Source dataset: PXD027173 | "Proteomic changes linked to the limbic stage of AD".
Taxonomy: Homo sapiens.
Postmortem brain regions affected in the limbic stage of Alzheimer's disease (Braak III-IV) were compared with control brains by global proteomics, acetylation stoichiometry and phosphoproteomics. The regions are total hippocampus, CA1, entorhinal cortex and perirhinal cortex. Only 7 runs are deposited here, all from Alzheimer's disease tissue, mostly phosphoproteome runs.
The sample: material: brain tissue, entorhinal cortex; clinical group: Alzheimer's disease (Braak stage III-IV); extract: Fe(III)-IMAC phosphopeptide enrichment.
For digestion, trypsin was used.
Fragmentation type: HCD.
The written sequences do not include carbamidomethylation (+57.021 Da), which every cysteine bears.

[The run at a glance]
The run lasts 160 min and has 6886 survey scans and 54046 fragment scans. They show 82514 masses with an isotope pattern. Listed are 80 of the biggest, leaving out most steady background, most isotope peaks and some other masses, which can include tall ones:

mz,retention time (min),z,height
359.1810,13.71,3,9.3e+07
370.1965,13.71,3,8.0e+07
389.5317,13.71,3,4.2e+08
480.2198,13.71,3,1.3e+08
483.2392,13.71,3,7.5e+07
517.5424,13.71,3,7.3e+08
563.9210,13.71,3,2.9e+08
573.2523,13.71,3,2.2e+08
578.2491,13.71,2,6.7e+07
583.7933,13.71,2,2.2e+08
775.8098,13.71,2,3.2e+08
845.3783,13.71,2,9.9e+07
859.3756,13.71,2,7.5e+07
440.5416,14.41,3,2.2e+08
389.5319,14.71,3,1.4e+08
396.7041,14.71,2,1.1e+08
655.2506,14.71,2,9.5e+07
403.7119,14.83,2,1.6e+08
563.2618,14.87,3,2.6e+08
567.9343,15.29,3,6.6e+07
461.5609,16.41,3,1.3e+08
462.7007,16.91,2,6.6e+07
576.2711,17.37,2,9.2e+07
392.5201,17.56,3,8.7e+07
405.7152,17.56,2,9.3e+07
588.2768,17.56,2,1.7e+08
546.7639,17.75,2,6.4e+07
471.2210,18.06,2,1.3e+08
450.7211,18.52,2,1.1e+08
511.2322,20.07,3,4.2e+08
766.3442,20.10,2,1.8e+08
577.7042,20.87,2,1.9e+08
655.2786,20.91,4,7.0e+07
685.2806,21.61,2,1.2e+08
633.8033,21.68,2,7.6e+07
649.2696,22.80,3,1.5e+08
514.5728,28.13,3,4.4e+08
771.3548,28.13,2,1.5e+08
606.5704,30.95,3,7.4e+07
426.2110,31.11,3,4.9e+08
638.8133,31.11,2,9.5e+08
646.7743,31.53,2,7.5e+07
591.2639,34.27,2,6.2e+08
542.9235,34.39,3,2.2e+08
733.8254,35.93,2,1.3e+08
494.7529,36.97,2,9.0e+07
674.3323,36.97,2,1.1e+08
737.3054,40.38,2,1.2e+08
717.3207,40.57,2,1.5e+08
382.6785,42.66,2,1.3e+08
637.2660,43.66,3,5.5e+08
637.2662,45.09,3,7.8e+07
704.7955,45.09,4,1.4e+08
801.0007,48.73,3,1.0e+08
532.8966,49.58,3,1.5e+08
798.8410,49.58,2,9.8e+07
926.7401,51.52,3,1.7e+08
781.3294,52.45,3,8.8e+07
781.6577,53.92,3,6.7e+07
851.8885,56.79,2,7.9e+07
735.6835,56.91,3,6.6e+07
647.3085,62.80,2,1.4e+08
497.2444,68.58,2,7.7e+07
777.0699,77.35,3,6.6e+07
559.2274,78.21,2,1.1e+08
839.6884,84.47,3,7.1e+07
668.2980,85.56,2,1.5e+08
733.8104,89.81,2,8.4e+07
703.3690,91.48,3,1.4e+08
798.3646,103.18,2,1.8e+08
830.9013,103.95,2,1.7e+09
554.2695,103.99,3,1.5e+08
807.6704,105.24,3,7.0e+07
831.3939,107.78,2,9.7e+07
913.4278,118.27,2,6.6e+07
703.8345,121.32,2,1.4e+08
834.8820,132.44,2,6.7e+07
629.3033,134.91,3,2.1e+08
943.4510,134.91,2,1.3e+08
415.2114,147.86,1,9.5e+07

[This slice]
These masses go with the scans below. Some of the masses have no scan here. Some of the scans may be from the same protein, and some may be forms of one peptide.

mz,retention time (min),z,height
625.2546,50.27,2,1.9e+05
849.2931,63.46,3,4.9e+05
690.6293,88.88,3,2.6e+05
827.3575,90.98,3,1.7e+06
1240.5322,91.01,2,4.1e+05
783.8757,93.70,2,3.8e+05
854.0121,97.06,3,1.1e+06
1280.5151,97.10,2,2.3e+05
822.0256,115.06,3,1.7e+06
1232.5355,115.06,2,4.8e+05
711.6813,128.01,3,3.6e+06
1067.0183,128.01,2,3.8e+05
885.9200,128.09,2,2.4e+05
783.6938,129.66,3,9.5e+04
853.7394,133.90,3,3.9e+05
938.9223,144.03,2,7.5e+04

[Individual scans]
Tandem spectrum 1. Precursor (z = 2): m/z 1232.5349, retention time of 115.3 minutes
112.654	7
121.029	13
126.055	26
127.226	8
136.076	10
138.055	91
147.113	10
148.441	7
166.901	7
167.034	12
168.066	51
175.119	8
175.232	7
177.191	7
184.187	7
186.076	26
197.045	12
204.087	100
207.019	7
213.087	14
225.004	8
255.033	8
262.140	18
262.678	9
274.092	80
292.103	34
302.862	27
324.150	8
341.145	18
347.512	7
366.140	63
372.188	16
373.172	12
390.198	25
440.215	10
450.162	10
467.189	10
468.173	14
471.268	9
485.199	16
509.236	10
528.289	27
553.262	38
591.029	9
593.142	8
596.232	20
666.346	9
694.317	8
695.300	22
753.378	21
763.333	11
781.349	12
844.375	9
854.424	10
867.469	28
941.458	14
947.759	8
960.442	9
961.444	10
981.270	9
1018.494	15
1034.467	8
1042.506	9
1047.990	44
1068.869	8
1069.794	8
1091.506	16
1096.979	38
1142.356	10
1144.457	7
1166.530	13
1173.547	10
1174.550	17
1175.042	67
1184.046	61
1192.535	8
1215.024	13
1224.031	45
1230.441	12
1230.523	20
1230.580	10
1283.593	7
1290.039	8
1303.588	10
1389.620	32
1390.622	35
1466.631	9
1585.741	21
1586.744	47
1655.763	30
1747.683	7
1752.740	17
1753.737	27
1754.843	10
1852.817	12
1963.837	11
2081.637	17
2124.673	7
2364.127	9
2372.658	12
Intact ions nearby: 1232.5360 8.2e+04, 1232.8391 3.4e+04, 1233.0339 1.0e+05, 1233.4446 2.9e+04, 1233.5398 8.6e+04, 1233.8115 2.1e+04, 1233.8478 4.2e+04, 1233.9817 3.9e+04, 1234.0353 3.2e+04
Potential peptides: {"QGSPDQVS[+79.9663]PVSEMTSTSLYQDK": "99%"}
Protein: Microtubule-associated protein 1B (MAP1B, P46821)
Ion assignments: 136.076 imm Y; 147.113 y1; 262.140 y2; 341.145 internal-PDQ; 372.188 y3-H2O; 373.172 y3-NH3; 390.198 y3; 440.215 internal-PDQV; 467.189 b5-H2O; 468.173 b5-NH3; 485.199 b5; 553.262 y4; 596.232 b6-NH3; 666.346 y5; 694.317 b7-H2O; 695.300 b7-NH3; 753.378 y6; 781.349 b8-H3PO4; 854.424 y7; 941.458 y8; 1042.506 y9; 1173.547 y10; 1389.620 y12; 1390.622 y12 M+1; 1585.741 y14; 1752.740 y15; 1753.737 y15 M+1

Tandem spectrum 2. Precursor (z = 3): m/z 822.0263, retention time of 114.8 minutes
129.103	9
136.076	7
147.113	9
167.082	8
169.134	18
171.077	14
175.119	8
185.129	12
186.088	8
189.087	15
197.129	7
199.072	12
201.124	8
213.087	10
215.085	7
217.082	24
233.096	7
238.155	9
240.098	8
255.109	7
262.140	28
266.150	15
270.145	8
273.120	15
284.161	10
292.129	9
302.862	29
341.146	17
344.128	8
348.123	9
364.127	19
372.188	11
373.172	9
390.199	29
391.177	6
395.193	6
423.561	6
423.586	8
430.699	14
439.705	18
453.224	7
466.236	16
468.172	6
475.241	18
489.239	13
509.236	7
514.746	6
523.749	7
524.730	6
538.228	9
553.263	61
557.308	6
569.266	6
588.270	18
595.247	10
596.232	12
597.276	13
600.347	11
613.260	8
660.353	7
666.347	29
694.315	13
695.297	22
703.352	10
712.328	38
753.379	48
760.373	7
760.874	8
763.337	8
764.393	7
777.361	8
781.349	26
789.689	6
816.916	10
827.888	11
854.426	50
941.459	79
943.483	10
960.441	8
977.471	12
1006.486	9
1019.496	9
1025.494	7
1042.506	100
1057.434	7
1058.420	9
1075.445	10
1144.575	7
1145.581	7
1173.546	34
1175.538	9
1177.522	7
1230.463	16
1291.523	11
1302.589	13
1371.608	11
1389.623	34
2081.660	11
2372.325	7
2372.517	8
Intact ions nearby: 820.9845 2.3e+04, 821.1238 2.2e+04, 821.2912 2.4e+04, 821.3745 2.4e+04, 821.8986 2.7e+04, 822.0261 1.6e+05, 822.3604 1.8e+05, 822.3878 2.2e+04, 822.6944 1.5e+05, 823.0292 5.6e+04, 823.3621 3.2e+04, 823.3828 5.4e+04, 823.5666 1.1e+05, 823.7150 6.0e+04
Same neutral mass as scan 1, at another charge. Shared peaks include that scan's y4, y5, y6, y7, y8, y9, y10 and y12.
Potential peptides: {"QGSPDQVS[+79.9663]PVSEMTSTSLYQDK": "99%"}
Protein: Microtubule-associated protein 1B (MAP1B, P46821)
Ion assignments: 129.103 y1-H2O; 136.076 imm Y; 147.113 y1; 169.134 internal-PV-CO; 171.077 internal-TS-H2O; 186.088 b2; 189.087 internal-TS; 197.129 internal-PV; 199.072 internal-SE-H2O; 201.124 internal-SL; 213.087 internal-PD; 215.085 internal-MT-H2O; 217.082 internal-SE; 233.096 internal-MT; 255.109 b3-H2O; 262.140 y2; 266.150 internal-PVS-H2O; 273.120 b3; 284.161 internal-PVS; 292.129 internal-YQ; 341.146 internal-PDQ; 348.123 internal-SEM; 364.127 internal-VS[+79.9663]P; 372.188 y3-H2O; 373.172 y3-NH3; 390.199 y3; 468.172 b5-NH3; 553.263 y4; 595.247 b6-H2O; 596.232 b6-NH3; 613.260 b6; 666.347 y5; 694.315 b7-H2O; 695.297 b7-NH3; 712.328 b7; 753.379 y6; 781.349 b8-H3PO4; 827.888 y15-H3PO4++; 854.426 y7; 941.459 y8; 977.471 b10-H3PO4; 1042.506 y9; 1057.434 b10-H2O; 1058.420 b10-NH3; 1075.445 b10; 1173.546 y10; 1291.523 b12; 1302.589 y11; 1371.608 y12-H2O; 1389.623 y12

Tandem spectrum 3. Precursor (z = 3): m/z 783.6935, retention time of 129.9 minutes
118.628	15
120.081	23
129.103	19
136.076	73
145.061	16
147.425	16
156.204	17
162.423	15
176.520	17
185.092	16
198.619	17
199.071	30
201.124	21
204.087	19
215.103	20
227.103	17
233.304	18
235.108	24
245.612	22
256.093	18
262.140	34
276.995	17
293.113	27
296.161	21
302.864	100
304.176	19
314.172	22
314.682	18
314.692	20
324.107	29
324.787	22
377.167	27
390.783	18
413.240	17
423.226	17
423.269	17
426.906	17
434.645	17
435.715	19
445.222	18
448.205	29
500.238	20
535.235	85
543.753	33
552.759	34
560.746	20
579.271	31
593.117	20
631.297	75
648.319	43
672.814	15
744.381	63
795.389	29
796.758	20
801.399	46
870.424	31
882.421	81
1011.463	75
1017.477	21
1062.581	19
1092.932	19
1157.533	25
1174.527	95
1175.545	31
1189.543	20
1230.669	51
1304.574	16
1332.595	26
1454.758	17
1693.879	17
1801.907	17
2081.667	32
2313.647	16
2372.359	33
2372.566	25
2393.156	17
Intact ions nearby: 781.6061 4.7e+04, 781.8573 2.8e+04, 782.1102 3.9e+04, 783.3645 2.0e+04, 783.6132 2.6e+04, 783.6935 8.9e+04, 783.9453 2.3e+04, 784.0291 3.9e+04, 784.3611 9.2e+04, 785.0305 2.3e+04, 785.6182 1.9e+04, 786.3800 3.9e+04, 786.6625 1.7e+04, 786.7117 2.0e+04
Potential peptides: {"RS[+79.9663]PPLIGSESAYESFLSADDK": "99%"}
Protein: Microtubule-associated protein 1B (MAP1B, P46821)
Ion assignments: 120.081 imm F; 129.103 y1-H2O; 136.076 imm Y; 145.061 internal-GS; 201.124 internal-LS; 235.108 internal-AY; 262.140 y2; 293.113 internal-YE; 324.107 b2; 377.167 y3; 435.715 b8-H2O++; 448.205 y4; 500.238 b9-H2O++; 535.235 y5; 543.753 b10-H2O++; 552.759 b10++; 579.271 b11-H2O++; 631.297 b5; 648.319 y6; 744.381 b6; 795.389 y7; 801.399 b7; 870.424 b8-H2O; 882.421 y8; 1011.463 y9; 1017.477 b9; 1157.533 b11-H2O; 1174.527 y10; 1175.545 b11; 1332.595 y12

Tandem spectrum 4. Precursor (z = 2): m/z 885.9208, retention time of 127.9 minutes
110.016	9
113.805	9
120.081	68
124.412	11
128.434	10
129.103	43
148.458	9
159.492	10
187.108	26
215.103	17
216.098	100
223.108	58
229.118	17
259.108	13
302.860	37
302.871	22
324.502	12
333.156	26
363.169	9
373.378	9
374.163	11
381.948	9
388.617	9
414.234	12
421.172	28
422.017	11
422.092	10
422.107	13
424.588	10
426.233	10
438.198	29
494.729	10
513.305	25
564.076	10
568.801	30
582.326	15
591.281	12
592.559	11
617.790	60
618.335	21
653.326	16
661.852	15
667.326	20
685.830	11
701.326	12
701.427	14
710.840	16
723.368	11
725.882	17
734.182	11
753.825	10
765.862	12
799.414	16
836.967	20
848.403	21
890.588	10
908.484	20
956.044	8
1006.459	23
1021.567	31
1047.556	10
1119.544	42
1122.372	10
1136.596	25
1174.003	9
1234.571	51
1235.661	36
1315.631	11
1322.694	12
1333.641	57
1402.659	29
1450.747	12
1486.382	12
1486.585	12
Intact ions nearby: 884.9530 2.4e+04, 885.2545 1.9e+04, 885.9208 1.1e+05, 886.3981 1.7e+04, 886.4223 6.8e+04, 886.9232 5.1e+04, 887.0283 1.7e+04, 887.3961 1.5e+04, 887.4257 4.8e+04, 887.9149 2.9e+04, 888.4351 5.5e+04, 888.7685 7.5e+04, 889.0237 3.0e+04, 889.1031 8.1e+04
Potential peptides: {"KLGDVS[+79.9663]PTQIDVSQFG": "98%"}
Protein: Microtubule-associated protein 1B (MAP1B, P46821)
Ion assignments: 120.081 imm F; 187.108 internal-VS; 215.103 internal-DV; 216.098 internal-SQ; 223.108 y2; 229.118 internal-ID; 333.156 y3-H2O; 363.169 internal-SQF; 414.234 b4; 421.172 y4-NH3; 438.198 y4; 494.729 b9-H2O++; 513.305 b5; 568.801 b11-H3PO4++; 582.326 b6-H3PO4; 617.790 b11++; 618.335 b12-H3PO4++; 661.852 b13-H3PO4++; 667.326 b12++; 710.840 b13++; 725.882 b14-H3PO4++; 765.862 b14-H2O++; 799.414 b15-H3PO4++; 848.403 b15++; 908.484 b9-H3PO4; 1006.459 b9; 1021.567 b10-H3PO4; 1119.544 b10; 1136.596 b11-H3PO4; 1234.571 b11; 1235.661 b12-H3PO4; 1315.631 b12-H2O; 1322.694 b13-H3PO4; 1333.641 b12; 1402.659 b13-H2O; 1450.747 b14-H3PO4

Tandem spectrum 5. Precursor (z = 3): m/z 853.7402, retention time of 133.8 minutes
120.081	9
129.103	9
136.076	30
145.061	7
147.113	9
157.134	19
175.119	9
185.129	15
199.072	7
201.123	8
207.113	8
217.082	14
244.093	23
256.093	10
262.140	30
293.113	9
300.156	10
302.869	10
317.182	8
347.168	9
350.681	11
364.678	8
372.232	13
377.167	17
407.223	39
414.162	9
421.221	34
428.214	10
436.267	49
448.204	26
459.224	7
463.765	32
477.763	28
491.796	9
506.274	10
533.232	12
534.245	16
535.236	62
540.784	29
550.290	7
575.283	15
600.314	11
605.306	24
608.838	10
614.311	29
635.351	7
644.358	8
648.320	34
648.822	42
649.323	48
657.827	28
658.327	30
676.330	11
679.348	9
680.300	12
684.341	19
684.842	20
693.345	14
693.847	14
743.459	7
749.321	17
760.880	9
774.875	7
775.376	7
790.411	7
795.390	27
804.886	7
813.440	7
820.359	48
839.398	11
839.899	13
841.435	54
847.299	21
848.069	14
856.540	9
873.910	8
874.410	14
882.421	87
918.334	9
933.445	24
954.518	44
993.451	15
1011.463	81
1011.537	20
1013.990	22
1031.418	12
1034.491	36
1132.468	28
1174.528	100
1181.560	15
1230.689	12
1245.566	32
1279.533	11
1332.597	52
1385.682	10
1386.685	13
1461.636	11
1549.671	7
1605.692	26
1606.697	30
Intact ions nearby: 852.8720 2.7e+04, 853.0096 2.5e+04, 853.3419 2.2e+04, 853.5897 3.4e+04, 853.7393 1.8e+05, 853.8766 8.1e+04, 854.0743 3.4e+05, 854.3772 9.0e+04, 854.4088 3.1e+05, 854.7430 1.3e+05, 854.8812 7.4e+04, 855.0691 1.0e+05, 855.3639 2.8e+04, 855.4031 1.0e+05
Against scan 3, this peptide measures about 210.14 Da heavier. Shared peaks include that scan's y4, y5, y6, y7, y8, y9, y10 and y12. Moved by the same mass, divided by the ion's charge: that scan's b2 to 534.245 (b4 here), b5 to 841.435 (b7 here), b6 to 954.518 (b8 here), b7 to 1011.537 (b9 here), b10++ to 657.827 (b12++ here).
Potential peptides: {"PLRS[+79.9663]PPLIGSESAYESFLSADDK": "99%"}
Protein: Microtubule-associated protein 1B (MAP1B, P46821)
Ion assignments: 120.081 imm F; 129.103 y1-H2O; 136.076 imm Y; 145.061 internal-GS; 147.113 y1; 175.119 b3-H2O++; 199.072 internal-SE-H2O; 201.123 internal-LS; 217.082 internal-SE; 262.140 y2; 293.113 internal-YE; 364.678 b6++; 372.232 b7-H3PO4++; 377.167 y3; 421.221 b7++; 436.267 b4-H3PO4; 448.204 y4; 477.763 b8++; 506.274 b9++; 534.245 b4; 535.236 y5; 540.784 b10-H2O++; 605.306 b11-H2O++; 608.838 b12-H3PO4++; 614.311 b11++; 644.358 b13-H3PO4++; 648.320 y6; 648.822 b12-H2O++; 649.323 b12-H2O++ M+1; 657.827 b12++; 658.327 b12++ M+1; 684.341 b13-H2O++; 684.842 b13-H2O++ M+1; 693.345 b13++; 693.847 b13++ M+1; 743.459 b7-H3PO4; 774.875 b14++; 775.376 b14++ M+1; 790.411 b15-H3PO4++; 795.390 y7; 813.440 a7; 839.398 b15++; 839.899 b15++ M+1; 841.435 b7; 848.069 prec-NH3+++; 856.540 b8-H3PO4; 873.910 b16-H2O++; 874.410 b16-H2O++ M+1; 882.421 y8; 954.518 b8; 993.451 y9-H2O; 1011.463 y9; 1011.537 b9; 1174.528 y10; 1245.566 y11; 1332.597 y12; 1385.682 b13; 1386.685 b13 M+1; 1461.636 y13; 1605.692 y15; 1606.697 y15 M+1

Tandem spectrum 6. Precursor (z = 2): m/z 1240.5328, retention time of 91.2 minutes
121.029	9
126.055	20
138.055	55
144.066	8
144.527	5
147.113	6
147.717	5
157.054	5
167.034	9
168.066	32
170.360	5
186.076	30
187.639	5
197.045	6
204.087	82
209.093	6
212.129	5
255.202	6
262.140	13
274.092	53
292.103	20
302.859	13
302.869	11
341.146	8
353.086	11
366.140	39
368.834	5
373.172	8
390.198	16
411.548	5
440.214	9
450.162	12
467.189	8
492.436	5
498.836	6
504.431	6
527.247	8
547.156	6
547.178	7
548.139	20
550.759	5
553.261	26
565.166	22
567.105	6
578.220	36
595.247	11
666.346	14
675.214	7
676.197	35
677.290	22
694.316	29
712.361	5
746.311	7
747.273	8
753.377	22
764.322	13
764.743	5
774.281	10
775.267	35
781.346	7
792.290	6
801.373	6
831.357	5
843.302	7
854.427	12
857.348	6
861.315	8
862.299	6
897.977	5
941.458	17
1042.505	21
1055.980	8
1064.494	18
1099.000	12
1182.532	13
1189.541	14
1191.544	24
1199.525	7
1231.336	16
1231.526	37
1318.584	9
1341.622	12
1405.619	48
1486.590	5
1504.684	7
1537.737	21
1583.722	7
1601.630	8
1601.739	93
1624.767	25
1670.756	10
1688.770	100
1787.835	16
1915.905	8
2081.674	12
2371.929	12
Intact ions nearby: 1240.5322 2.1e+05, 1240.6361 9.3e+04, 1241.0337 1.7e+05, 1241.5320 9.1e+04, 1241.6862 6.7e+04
Against scan 2, the neutral mass is about 15.99 Da heavier. The peaks in common include that scan's y2, y3, y4, y5, y6, y7, y8 and y9. Shifted by that mass: that scan's y10 to 1189.541, y11 to 1318.584, y12 to 1405.619.
Potential peptides: {"QGS[+79.9663]PDQVSPVSEM[+15.9949]TSTSLYQDK": "99%"}
Protein: Microtubule-associated protein 1B (MAP1B, P46821)
Ion assignments: 147.113 y1; 262.140 y2; 341.146 internal-PDQ; 353.086 b3; 373.172 y3-NH3; 390.198 y3; 440.214 internal-PDQV; 467.189 b5-H3PO4; 527.247 internal-PDQVS; 547.156 b5-H2O; 548.139 b5-NH3; 553.261 y4; 565.166 b5; 595.247 b6-H3PO4; 666.346 y5; 675.214 b6-H2O; 676.197 b6-NH3; 694.316 b7-H3PO4; 753.377 y6; 774.281 b7-H2O; 775.267 b7-NH3; 781.346 b8-H3PO4; 792.290 b7; 801.373 y14++; 854.427 y7; 861.315 b8-H2O; 862.299 b8-NH3; 941.458 y8; 1042.505 y9; 1055.980 y19-NH3++; 1064.494 y19++; 1099.000 y20-H3PO4++; 1189.541 y10; 1191.544 prec-H3PO4++; 1231.526 prec-H2O++; 1318.584 y11; 1341.622 y12-CH4SO; 1405.619 y12; 1504.684 y13; 1537.737 y14-CH4SO; 1583.722 y14-H2O; 1601.739 y14; 1624.767 y15-CH4SO; 1670.756 y15-H2O; 1688.770 y15; 1787.835 y16; 1915.905 y17

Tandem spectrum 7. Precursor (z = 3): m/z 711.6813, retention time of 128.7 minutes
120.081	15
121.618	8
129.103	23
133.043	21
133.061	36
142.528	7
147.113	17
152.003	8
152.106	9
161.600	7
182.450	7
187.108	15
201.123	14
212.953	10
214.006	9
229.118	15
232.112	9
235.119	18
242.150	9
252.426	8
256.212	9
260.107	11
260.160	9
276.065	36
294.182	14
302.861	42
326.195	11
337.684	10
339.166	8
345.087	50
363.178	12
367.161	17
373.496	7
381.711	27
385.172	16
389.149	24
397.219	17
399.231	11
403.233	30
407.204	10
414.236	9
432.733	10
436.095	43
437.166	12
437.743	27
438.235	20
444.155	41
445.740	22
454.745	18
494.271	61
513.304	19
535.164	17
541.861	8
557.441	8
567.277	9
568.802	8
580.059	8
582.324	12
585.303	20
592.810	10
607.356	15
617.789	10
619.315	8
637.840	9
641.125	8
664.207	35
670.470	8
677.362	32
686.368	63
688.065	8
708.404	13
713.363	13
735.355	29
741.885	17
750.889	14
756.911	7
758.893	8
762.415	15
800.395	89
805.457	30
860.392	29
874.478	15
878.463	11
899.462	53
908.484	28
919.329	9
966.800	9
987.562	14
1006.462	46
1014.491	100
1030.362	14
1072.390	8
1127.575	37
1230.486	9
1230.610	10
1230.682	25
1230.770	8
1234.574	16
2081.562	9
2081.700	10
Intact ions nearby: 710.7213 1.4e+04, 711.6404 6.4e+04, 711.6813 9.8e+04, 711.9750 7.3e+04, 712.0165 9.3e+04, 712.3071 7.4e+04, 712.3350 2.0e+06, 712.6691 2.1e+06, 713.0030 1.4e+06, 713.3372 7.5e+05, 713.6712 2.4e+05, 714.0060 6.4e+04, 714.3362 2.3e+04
Compared with scan 4, this peptide measures about 362.20 Da heavier. Recurring here: that scan's b4, b5, b9, b11 and b11++. Shifted by that mass: that scan's y2 to 585.303 (y5 here), y4 to 800.395 (y7 here).
Potential peptides: {"KLGDVS[+79.9663]PTQIDVSQFGSFK": "98%"}
Protein: Microtubule-associated protein 1B (MAP1B, P46821)
Ion assignments: 120.081 imm F; 129.103 y1-H2O; 147.113 y1; 294.182 y2; 414.236 b4; 438.235 y4; 454.745 b9-H3PO4++; 513.304 b5; 568.802 b11-H3PO4++; 582.324 b6-H3PO4; 585.303 y5; 617.789 b11++; 619.315 y11-H2O++; 713.363 y6; 800.395 y7; 899.462 y8; 908.484 b9-H3PO4; 1006.462 b9; 1014.491 y9; 1127.575 y10; 1234.574 b11

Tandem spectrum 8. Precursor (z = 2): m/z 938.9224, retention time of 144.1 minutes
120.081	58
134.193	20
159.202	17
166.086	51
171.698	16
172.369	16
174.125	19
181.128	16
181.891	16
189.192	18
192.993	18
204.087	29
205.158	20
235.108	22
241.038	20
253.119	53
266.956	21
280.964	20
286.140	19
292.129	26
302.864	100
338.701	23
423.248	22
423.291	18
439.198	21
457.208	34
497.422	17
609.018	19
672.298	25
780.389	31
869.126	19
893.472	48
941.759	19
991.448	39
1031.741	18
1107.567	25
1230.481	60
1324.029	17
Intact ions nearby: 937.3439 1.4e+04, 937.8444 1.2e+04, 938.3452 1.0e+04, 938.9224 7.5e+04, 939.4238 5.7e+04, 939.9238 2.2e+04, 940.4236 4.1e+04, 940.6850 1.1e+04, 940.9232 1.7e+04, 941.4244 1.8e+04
Potential peptides: {"LGDVS[+79.9663]PTQIDVSQFGSF": "75%", "LGDVSPT[+79.9663]QIDVSQFGSF": "15%"}
Localization is not certain.
Protein: Microtubule-associated protein 1B (MAP1B, P46821)
Ion assignments (best match): 120.081 imm F; 166.086 y1; 235.108 y2-H2O; 253.119 y2; 286.140 b3; 292.129 y3-H2O; 439.198 y4-H2O; 457.208 y4; 672.298 y6; 780.389 b8-H3PO4; 893.472 b9-H3PO4; 991.448 b9; 1107.567 b11-H3PO4

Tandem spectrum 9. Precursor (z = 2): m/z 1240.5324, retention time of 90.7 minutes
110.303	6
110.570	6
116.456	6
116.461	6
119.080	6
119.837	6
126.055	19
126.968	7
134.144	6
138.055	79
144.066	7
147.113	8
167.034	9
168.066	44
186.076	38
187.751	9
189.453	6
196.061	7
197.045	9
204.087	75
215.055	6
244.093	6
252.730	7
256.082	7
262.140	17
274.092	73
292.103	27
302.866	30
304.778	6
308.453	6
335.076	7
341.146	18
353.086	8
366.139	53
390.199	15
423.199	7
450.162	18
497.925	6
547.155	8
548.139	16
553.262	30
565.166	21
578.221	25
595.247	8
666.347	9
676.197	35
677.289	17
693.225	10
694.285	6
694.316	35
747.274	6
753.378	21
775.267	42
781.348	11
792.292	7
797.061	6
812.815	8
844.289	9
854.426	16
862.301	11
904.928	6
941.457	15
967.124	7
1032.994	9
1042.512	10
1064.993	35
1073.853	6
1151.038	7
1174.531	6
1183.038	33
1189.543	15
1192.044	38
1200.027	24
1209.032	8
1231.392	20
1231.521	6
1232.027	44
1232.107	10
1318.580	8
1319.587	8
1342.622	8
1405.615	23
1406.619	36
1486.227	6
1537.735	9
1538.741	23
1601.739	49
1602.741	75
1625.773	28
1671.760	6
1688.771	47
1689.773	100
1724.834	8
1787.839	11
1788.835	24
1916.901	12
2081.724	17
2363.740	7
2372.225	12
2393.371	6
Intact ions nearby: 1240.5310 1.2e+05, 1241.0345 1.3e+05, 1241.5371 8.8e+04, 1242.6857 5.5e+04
Same precursor as scan 6. Shared peaks include scan 6's y8, y9, y10, y11, y12, y14, y15 and y16.
Potential peptides: {"QGS[+79.9663]PDQVSPVSEM[+15.9949]TSTSLYQDK": "99%"}
Protein: Microtubule-associated protein 1B (MAP1B, P46821)
Ion assignments: 147.113 y1; 262.140 y2; 335.076 b3-H2O; 341.146 internal-PDQ; 353.086 b3; 390.199 y3; 547.155 b5-H2O; 548.139 b5-NH3; 553.262 y4; 565.166 b5; 595.247 b6-H3PO4; 666.347 y5; 676.197 b6-NH3; 693.225 b6; 694.316 b7-H3PO4; 753.378 y6; 775.267 b7-NH3; 781.348 b8-H3PO4; 792.292 b7; 854.426 y7; 862.301 b8-NH3; 941.457 y8; 1042.512 y9; 1189.543 y10; 1231.521 prec-H2O++; 1232.027 prec-NH3++; 1318.580 y11; 1319.587 y11 M+1; 1405.615 y12; 1406.619 y12 M+1; 1537.735 y14-CH4SO; 1601.739 y14; 1602.741 y14 M+1; 1688.771 y15; 1787.839 y16

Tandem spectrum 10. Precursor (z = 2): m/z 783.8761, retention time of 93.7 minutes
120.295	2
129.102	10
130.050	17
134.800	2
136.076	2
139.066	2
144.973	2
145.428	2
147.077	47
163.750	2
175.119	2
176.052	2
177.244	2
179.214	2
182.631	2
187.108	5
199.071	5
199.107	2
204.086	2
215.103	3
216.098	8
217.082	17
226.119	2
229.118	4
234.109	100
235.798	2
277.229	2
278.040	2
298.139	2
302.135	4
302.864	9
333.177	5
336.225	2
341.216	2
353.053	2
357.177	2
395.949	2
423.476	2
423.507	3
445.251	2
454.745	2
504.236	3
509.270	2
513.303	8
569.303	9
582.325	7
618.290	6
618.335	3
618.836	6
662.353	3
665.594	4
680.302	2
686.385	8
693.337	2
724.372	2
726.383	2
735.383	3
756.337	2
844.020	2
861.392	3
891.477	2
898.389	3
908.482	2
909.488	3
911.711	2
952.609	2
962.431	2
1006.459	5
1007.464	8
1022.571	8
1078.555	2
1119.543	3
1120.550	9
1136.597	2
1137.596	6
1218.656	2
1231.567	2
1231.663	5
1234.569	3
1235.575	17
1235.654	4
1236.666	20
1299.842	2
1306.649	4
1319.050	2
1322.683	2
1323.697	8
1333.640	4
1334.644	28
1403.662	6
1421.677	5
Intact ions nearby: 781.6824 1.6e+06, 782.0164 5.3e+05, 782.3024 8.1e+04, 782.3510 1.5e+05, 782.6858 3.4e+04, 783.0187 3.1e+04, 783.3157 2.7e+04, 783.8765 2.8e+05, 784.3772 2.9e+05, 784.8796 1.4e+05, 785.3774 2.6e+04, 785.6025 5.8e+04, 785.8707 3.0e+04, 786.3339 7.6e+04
Against scan 4, the neutral mass is about 204.09 Da lighter. Shared peaks include scan 4's b5, b9, b10, b11 and b12. Moved by the same mass: that scan's y4 to 234.109 (y2 here).
Potential peptides: {"KLGDVS[+79.9663]PTQIDVSQ": "98%"}
Protein: Microtubule-associated protein 1B (MAP1B, P46821)
Ion assignments: 130.050 y1-NH3; 147.077 y1; 187.108 internal-VS; 199.107 internal-PT; 215.103 internal-DV; 216.098 y2-H2O; 217.082 y2-NH3; 229.118 internal-ID; 234.109 y2; 302.135 internal-DVS; 333.177 y3; 357.177 internal-QID; 454.745 b9-H3PO4++; 513.303 b5; 582.325 b6-H3PO4; 618.335 b12-H3PO4++; 680.302 b6; 908.482 b9-H3PO4; 1006.459 b9; 1119.543 b10; 1136.597 b11-H3PO4; 1234.569 b11; 1235.654 b12-H3PO4; 1322.683 b13-H3PO4; 1333.640 b12

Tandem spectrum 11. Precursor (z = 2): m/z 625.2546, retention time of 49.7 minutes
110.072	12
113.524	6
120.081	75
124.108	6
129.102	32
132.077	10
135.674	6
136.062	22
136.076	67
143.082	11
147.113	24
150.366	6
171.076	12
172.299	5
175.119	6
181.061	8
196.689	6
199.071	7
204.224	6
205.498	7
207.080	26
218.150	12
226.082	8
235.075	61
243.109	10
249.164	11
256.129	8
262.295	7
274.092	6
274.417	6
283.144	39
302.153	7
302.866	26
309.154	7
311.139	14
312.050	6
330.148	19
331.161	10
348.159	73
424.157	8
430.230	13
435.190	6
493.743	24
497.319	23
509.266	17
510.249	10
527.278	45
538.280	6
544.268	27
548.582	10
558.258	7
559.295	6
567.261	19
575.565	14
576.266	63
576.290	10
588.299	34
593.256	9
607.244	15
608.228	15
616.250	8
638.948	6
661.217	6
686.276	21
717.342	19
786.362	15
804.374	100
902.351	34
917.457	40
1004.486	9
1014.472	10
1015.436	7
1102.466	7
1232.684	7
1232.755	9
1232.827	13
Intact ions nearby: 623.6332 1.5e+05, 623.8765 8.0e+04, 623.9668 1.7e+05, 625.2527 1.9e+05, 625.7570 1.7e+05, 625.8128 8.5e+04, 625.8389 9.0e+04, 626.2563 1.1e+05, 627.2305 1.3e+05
Potential peptides: {"M[+15.9949]SISEGTVS[+79.9663]DK": "98%"}
Protein: Microtubule-associated protein 1B (MAP1B, P46821)
Ion assignments: 129.102 y1-H2O; 147.113 y1; 171.076 b2-CH4SO; 207.080 a2; 235.075 b2; 330.148 b3-H2O; 331.161 y3-H3PO4; 348.159 b3; 430.230 y4-H3PO4; 435.190 b4; 576.266 prec-H3PO4++; 588.299 y6-H3PO4; 593.256 prec-CH4SO++; 616.250 prec-H2O++; 686.276 y6; 717.342 y7-H3PO4; 804.374 y8-H3PO4; 902.351 y8; 917.457 y9-H3PO4; 1004.486 y10-H3PO4; 1015.436 y9; 1102.466 y10

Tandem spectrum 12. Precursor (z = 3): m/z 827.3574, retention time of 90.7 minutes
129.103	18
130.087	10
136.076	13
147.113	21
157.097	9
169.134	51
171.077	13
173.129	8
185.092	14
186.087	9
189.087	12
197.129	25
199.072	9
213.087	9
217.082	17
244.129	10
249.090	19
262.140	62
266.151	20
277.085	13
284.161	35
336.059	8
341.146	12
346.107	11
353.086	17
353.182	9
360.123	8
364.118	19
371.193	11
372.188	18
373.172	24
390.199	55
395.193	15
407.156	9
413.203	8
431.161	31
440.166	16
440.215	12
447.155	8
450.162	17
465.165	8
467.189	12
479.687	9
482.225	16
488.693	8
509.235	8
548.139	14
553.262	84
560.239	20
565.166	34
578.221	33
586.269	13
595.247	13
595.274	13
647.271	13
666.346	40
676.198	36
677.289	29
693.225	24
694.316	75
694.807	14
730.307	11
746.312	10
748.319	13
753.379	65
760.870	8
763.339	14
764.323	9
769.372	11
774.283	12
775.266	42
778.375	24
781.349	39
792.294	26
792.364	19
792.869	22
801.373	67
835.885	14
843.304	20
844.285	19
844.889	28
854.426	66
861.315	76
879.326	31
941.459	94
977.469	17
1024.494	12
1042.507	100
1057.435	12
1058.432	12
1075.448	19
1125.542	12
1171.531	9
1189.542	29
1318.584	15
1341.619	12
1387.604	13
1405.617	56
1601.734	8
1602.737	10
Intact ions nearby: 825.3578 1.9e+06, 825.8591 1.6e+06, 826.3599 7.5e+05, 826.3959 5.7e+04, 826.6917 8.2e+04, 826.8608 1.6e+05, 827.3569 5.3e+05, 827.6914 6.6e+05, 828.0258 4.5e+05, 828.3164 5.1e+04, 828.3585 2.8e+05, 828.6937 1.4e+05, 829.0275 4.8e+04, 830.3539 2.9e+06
Same neutral mass as scan 9, in a different charge state and at about the same time. Shared peaks include that scan's y6, y7, y8, y9, y10, y11, y12 and y14.
Potential peptides: {"QGS[+79.9663]PDQVSPVSEM[+15.9949]TSTSLYQDK": "99%"}
Protein: Microtubule-associated protein 1B (MAP1B, P46821)
Ion assignments: 129.103 y1-H2O; 130.087 y1-NH3; 136.076 imm Y; 147.113 y1; 157.097 internal-SP-CO; 169.134 internal-PV-CO; 171.077 internal-TS-H2O; 185.092 internal-SP; 186.087 b2; 189.087 internal-TS; 197.129 internal-PV; 199.072 internal-SE-H2O; 213.087 internal-PD; 217.082 internal-SE; 244.129 y2-H2O; 249.090 internal-M[+15.9949]T; 262.140 y2; 266.151 internal-VSP-H2O; 277.085 internal-EM[+15.9949]; 284.161 internal-VSP; 336.059 b3-NH3; 341.146 internal-PDQ; 346.107 internal-SEM[+15.9949]-H2O; 353.086 b3; 364.118 internal-SEM[+15.9949]; 371.193 internal-SPVS; 372.188 y3-H2O; 373.172 y3-NH3; 390.199 y3; 407.156 internal-YQD; 413.203 internal-PVSE; 440.215 internal-PDQV; 465.165 internal-SEM[+15.9949]T; 467.189 b5-H3PO4; 548.139 b5-NH3; 553.262 y4; 560.239 internal-PVSEM[+15.9949]; 565.166 b5; 586.269 y10-H2O++; 595.247 b6-H3PO4; 595.274 y10++; 666.346 y5; 676.198 b6-NH3; 693.225 b6; 694.316 b7-H3PO4; 753.379 y6; 769.372 y14-CH4SO++; 774.283 b7-H2O; 775.266 b7-NH3; 781.349 b8-H3PO4; 792.294 b7; 792.364 y14-H2O++; 792.869 y14-H2O++ M+1; 801.373 y14++; 835.885 y15-H2O++; 844.889 y15++; 854.426 y7; 861.315 b8-H2O; 879.326 b8; 941.459 y8; 977.469 b10-H3PO4; 1024.494 y9-H2O; 1042.507 y9; 1057.435 b10-H2O; 1058.432 b10-H2O M+1; 1075.448 b10; 1125.542 y10-CH4SO; 1171.531 y10-H2O; 1189.542 y10; 1318.584 y11; 1341.619 y12-CH4SO; 1387.604 y12-H2O; 1405.617 y12; 1601.734 y14; 1602.737 y14 M+1

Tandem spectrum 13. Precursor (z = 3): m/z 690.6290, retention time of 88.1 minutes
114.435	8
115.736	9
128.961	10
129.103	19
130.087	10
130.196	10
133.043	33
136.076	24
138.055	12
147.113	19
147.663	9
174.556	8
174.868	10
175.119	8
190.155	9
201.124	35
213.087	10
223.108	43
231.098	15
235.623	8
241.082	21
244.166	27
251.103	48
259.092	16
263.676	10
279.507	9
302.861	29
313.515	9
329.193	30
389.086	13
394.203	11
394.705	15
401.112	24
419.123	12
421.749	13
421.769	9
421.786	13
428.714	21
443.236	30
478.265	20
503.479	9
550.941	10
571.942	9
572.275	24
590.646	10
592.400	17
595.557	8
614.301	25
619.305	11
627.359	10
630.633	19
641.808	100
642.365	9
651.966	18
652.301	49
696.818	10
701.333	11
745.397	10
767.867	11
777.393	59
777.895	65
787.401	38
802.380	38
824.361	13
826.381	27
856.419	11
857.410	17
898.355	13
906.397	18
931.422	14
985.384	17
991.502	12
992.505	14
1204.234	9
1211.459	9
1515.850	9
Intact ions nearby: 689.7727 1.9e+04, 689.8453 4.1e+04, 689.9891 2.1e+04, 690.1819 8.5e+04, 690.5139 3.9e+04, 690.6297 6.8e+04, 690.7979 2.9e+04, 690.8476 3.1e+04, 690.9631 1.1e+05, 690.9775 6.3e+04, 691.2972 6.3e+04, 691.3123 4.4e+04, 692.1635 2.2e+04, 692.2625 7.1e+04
Potential peptides: {"EECPRPM[+15.9949]SIS[+79.9663]PPDFSPK": "90%"}
Protein: Microtubule-associated protein 1B (MAP1B, P46821)
Ion assignments: 129.103 y1-H2O; 130.087 y1-NH3; 133.043 imm C(cam); 147.113 y1; 231.098 a2; 241.082 b2-H2O; 244.166 y2; 259.092 b2; 394.203 y7++; 401.112 b3-H2O; 419.123 b3; 428.714 y8-H3PO4++; 478.265 y4; 777.393 y14-H3PO4++; 777.895 y14-H3PO4++ M+1; 787.401 y7; 826.381 y14++; 856.419 y8-H3PO4; 857.410 y15-H3PO4++; 898.355 b7-H2O; 906.397 y15++; 985.384 b8-H2O

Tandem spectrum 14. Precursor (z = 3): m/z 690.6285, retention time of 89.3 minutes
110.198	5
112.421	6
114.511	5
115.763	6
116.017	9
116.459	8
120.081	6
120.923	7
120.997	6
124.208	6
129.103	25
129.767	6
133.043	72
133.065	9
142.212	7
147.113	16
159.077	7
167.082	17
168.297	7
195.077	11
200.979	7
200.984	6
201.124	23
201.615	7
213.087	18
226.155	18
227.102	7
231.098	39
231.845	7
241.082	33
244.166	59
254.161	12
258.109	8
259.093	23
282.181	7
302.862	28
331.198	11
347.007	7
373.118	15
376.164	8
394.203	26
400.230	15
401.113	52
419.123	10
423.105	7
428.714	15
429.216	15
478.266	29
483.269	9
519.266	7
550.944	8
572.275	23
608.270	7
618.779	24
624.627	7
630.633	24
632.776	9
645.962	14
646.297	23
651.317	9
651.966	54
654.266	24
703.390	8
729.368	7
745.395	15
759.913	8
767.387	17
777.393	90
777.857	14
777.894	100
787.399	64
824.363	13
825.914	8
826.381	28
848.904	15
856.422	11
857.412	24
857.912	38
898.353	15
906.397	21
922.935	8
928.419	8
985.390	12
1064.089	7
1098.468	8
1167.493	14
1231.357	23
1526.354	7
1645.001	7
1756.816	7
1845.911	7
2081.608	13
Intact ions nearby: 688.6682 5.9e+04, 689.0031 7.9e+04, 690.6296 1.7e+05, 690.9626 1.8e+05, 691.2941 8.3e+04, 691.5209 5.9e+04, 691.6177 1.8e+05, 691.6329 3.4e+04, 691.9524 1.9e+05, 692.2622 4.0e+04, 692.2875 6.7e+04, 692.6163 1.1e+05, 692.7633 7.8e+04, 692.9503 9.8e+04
The same precursor as scan 13. Shared peaks include scan 13's b3, y1, y2, y4, y7, y7++, y14++ and y15++.
Potential peptides: {"EECPRPM[+15.9949]SIS[+79.9663]PPDFSPK": "95%"}
Protein: Microtubule-associated protein 1B (MAP1B, P46821)
Ion assignments: 120.081 imm F; 129.103 y1-H2O; 133.043 imm C(cam); 147.113 y1; 226.155 y2-H2O; 231.098 a2; 241.082 b2-H2O; 244.166 y2; 259.093 b2; 331.198 y3; 376.164 b6-H2O++; 394.203 y7++; 401.113 b3-H2O; 419.123 b3; 428.714 y8-H3PO4++; 429.216 y8-H3PO4++ M+1; 478.266 y4; 654.266 b5-H2O; 777.393 y14-H3PO4++; 777.857 y13++; 777.894 y14-H3PO4++ M+1; 787.399 y7; 826.381 y14++; 856.422 y8-H3PO4; 857.412 y15-H3PO4++; 857.912 y15-H3PO4++ M+1; 898.353 b7-H2O; 906.397 y15++; 985.390 b8-H2O; 1098.468 b9-H2O

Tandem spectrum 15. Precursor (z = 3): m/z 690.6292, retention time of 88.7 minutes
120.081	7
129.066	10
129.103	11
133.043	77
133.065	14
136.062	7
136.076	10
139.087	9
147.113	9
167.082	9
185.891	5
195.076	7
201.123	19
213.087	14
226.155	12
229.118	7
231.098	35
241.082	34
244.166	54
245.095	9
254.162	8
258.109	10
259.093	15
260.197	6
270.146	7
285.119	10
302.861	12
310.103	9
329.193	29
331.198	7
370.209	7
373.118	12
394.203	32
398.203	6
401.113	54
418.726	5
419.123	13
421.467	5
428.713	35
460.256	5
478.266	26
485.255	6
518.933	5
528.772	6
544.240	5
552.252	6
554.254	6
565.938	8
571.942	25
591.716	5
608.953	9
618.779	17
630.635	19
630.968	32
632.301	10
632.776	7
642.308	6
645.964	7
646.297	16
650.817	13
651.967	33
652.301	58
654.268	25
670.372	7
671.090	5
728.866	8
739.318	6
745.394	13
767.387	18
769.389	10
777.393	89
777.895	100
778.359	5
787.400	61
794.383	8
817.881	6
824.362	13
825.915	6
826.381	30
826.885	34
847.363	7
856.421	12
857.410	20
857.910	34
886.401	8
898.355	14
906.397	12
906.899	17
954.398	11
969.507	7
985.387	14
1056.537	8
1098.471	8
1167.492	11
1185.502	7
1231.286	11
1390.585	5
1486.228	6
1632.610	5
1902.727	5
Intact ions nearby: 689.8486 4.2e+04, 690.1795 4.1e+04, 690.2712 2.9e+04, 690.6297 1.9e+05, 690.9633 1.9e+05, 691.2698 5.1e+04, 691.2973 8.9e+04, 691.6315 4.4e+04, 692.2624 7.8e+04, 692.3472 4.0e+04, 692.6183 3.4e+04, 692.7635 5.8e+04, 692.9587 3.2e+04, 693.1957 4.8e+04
The same precursor as scan 13. Shared peaks include that scan's b3, y1, y2, y4, y7, y7++, y14++ and y15++.
Potential peptides: {"EECPRPM[+15.9949]SIS[+79.9663]PPDFSPK": "99%"}
Protein: Microtubule-associated protein 1B (MAP1B, P46821)
Ion assignments: 120.081 imm F; 129.103 y1-H2O; 133.043 imm C(cam); 147.113 y1; 201.123 internal-SI; 213.087 internal-PD; 226.155 y2-H2O; 231.098 a2; 241.082 b2-H2O; 244.166 y2; 245.095 internal-PM[+15.9949]; 254.162 internal-PR; 259.093 b2; 331.198 y3; 394.203 y7++; 401.113 b3-H2O; 419.123 b3; 428.713 y8-H3PO4++; 460.256 y4-H2O; 478.266 y4; 485.255 y9-H3PO4++; 528.772 y10-H3PO4++; 544.240 internal-PPDFS; 650.817 y12-H3PO4++; 654.268 b5-H2O; 728.866 y13-H3PO4++; 769.389 y7-H2O; 777.393 y14-H3PO4++; 777.895 y14-H3PO4++ M+1; 787.400 y7; 794.383 y14-CH4SO++; 826.381 y14++; 826.885 y14++ M+1; 856.421 y8-H3PO4; 857.410 y15-H3PO4++; 857.910 y15-H3PO4++ M+1; 898.355 b7-H2O; 906.397 y15++; 906.899 y15++ M+1; 954.398 y8; 969.507 y9-H3PO4; 985.387 b8-H2O; 1056.537 y10-H3PO4; 1098.471 b9-H2O; 1185.502 b10-H3PO4

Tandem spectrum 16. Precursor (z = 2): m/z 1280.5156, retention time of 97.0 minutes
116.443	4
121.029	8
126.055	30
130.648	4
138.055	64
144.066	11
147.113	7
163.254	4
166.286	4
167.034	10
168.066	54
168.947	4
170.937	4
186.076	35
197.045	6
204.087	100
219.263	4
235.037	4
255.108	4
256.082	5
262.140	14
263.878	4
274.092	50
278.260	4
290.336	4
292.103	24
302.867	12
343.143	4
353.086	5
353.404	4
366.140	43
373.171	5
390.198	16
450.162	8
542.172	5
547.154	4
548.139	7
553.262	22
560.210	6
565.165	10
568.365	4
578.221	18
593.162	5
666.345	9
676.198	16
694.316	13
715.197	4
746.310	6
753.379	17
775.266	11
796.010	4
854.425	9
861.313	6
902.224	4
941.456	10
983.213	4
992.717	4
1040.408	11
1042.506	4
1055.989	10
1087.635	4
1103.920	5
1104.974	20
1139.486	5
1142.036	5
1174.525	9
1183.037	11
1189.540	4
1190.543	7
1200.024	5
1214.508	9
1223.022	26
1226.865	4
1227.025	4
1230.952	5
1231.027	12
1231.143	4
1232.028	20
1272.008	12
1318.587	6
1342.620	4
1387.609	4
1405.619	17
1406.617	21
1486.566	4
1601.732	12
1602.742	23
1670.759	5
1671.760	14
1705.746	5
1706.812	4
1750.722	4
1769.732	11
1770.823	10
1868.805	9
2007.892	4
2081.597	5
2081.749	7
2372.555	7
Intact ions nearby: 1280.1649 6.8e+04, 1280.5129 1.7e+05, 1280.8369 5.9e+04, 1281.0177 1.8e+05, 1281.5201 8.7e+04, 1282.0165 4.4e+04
Compared with scan 6, this peptide measures about 79.97 Da heavier. The peaks in common include that scan's y6, y7, y8, y9, y10, y11, y12 and y14.
Potential peptides: {"QGS[+79.9663]PDQVS[+79.9663]PVSEM[+15.9949]TSTSLYQDK": "99%"}
Protein: Microtubule-associated protein 1B (MAP1B, P46821)
Ion assignments: 147.113 y1; 255.108 b3-H3PO4; 262.140 y2; 353.086 b3; 373.171 y3-NH3; 390.198 y3; 547.154 b5-H2O; 548.139 b5-NH3; 553.262 y4; 565.165 b5; 666.345 y5; 676.198 b6-NH3; 694.316 b7-H3PO4; 753.379 y6; 775.266 b7-NH3; 854.425 y7; 861.313 b8-H3PO4; 941.456 y8; 1042.506 y9; 1189.540 y10; 1272.008 prec-NH3++; 1318.587 y11; 1387.609 y12-H2O; 1405.619 y12; 1406.617 y12 M+1; 1601.732 y14; 1602.742 y14 M+1; 1670.759 y15-H3PO4; 1750.722 y15-H2O

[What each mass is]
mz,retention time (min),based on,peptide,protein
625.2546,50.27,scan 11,M[+15.9949]SISEGTVS[+79.9663]DK,MAP1B
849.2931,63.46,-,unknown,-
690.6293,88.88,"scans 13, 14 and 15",EECPRPM[+15.9949]SIS[+79.9663]PPDFSPK,MAP1B
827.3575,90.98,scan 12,QGS[+79.9663]PDQVSPVSEM[+15.9949]TSTSLYQDK,MAP1B
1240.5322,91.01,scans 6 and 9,QGS[+79.9663]PDQVSPVSEM[+15.9949]TSTSLYQDK,MAP1B
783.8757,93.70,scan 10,KLGDVS[+79.9663]PTQIDVSQ,MAP1B
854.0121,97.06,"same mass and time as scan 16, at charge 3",QGS[+79.9663]PDQVS[+79.9663]PVSEM[+15.9949]TSTSLYQDK,MAP1B
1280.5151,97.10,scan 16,QGS[+79.9663]PDQVS[+79.9663]PVSEM[+15.9949]TSTSLYQDK,MAP1B
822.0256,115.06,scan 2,QGSPDQVS[+79.9663]PVSEMTSTSLYQDK,MAP1B
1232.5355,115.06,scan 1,QGSPDQVS[+79.9663]PVSEMTSTSLYQDK,MAP1B
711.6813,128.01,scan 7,KLGDVS[+79.9663]PTQIDVSQFGSFK,MAP1B
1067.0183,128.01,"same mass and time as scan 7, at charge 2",KLGDVS[+79.9663]PTQIDVSQFGSFK,MAP1B
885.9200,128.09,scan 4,KLGDVS[+79.9663]PTQIDVSQFG,MAP1B
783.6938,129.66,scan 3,RS[+79.9663]PPLIGSESAYESFLSADDK,MAP1B
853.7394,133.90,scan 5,PLRS[+79.9663]PPLIGSESAYESFLSADDK,MAP1B
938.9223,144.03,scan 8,LGDVS[+79.9663]PTQIDVSQFGSF (site uncertain),MAP1B

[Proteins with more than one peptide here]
- Scans 1, 2, 3, 4, 5, 6, 7, 8, 9, 10, 11, 12, 13, 14, 15 and 16: 9 peptides of Microtubule-associated protein 1B (MAP1B, P46821). These scans cover residues 1397-1419, 1436-1457, 1496-1514, 1519-1529 and 1611-1627 of its 2468 residues.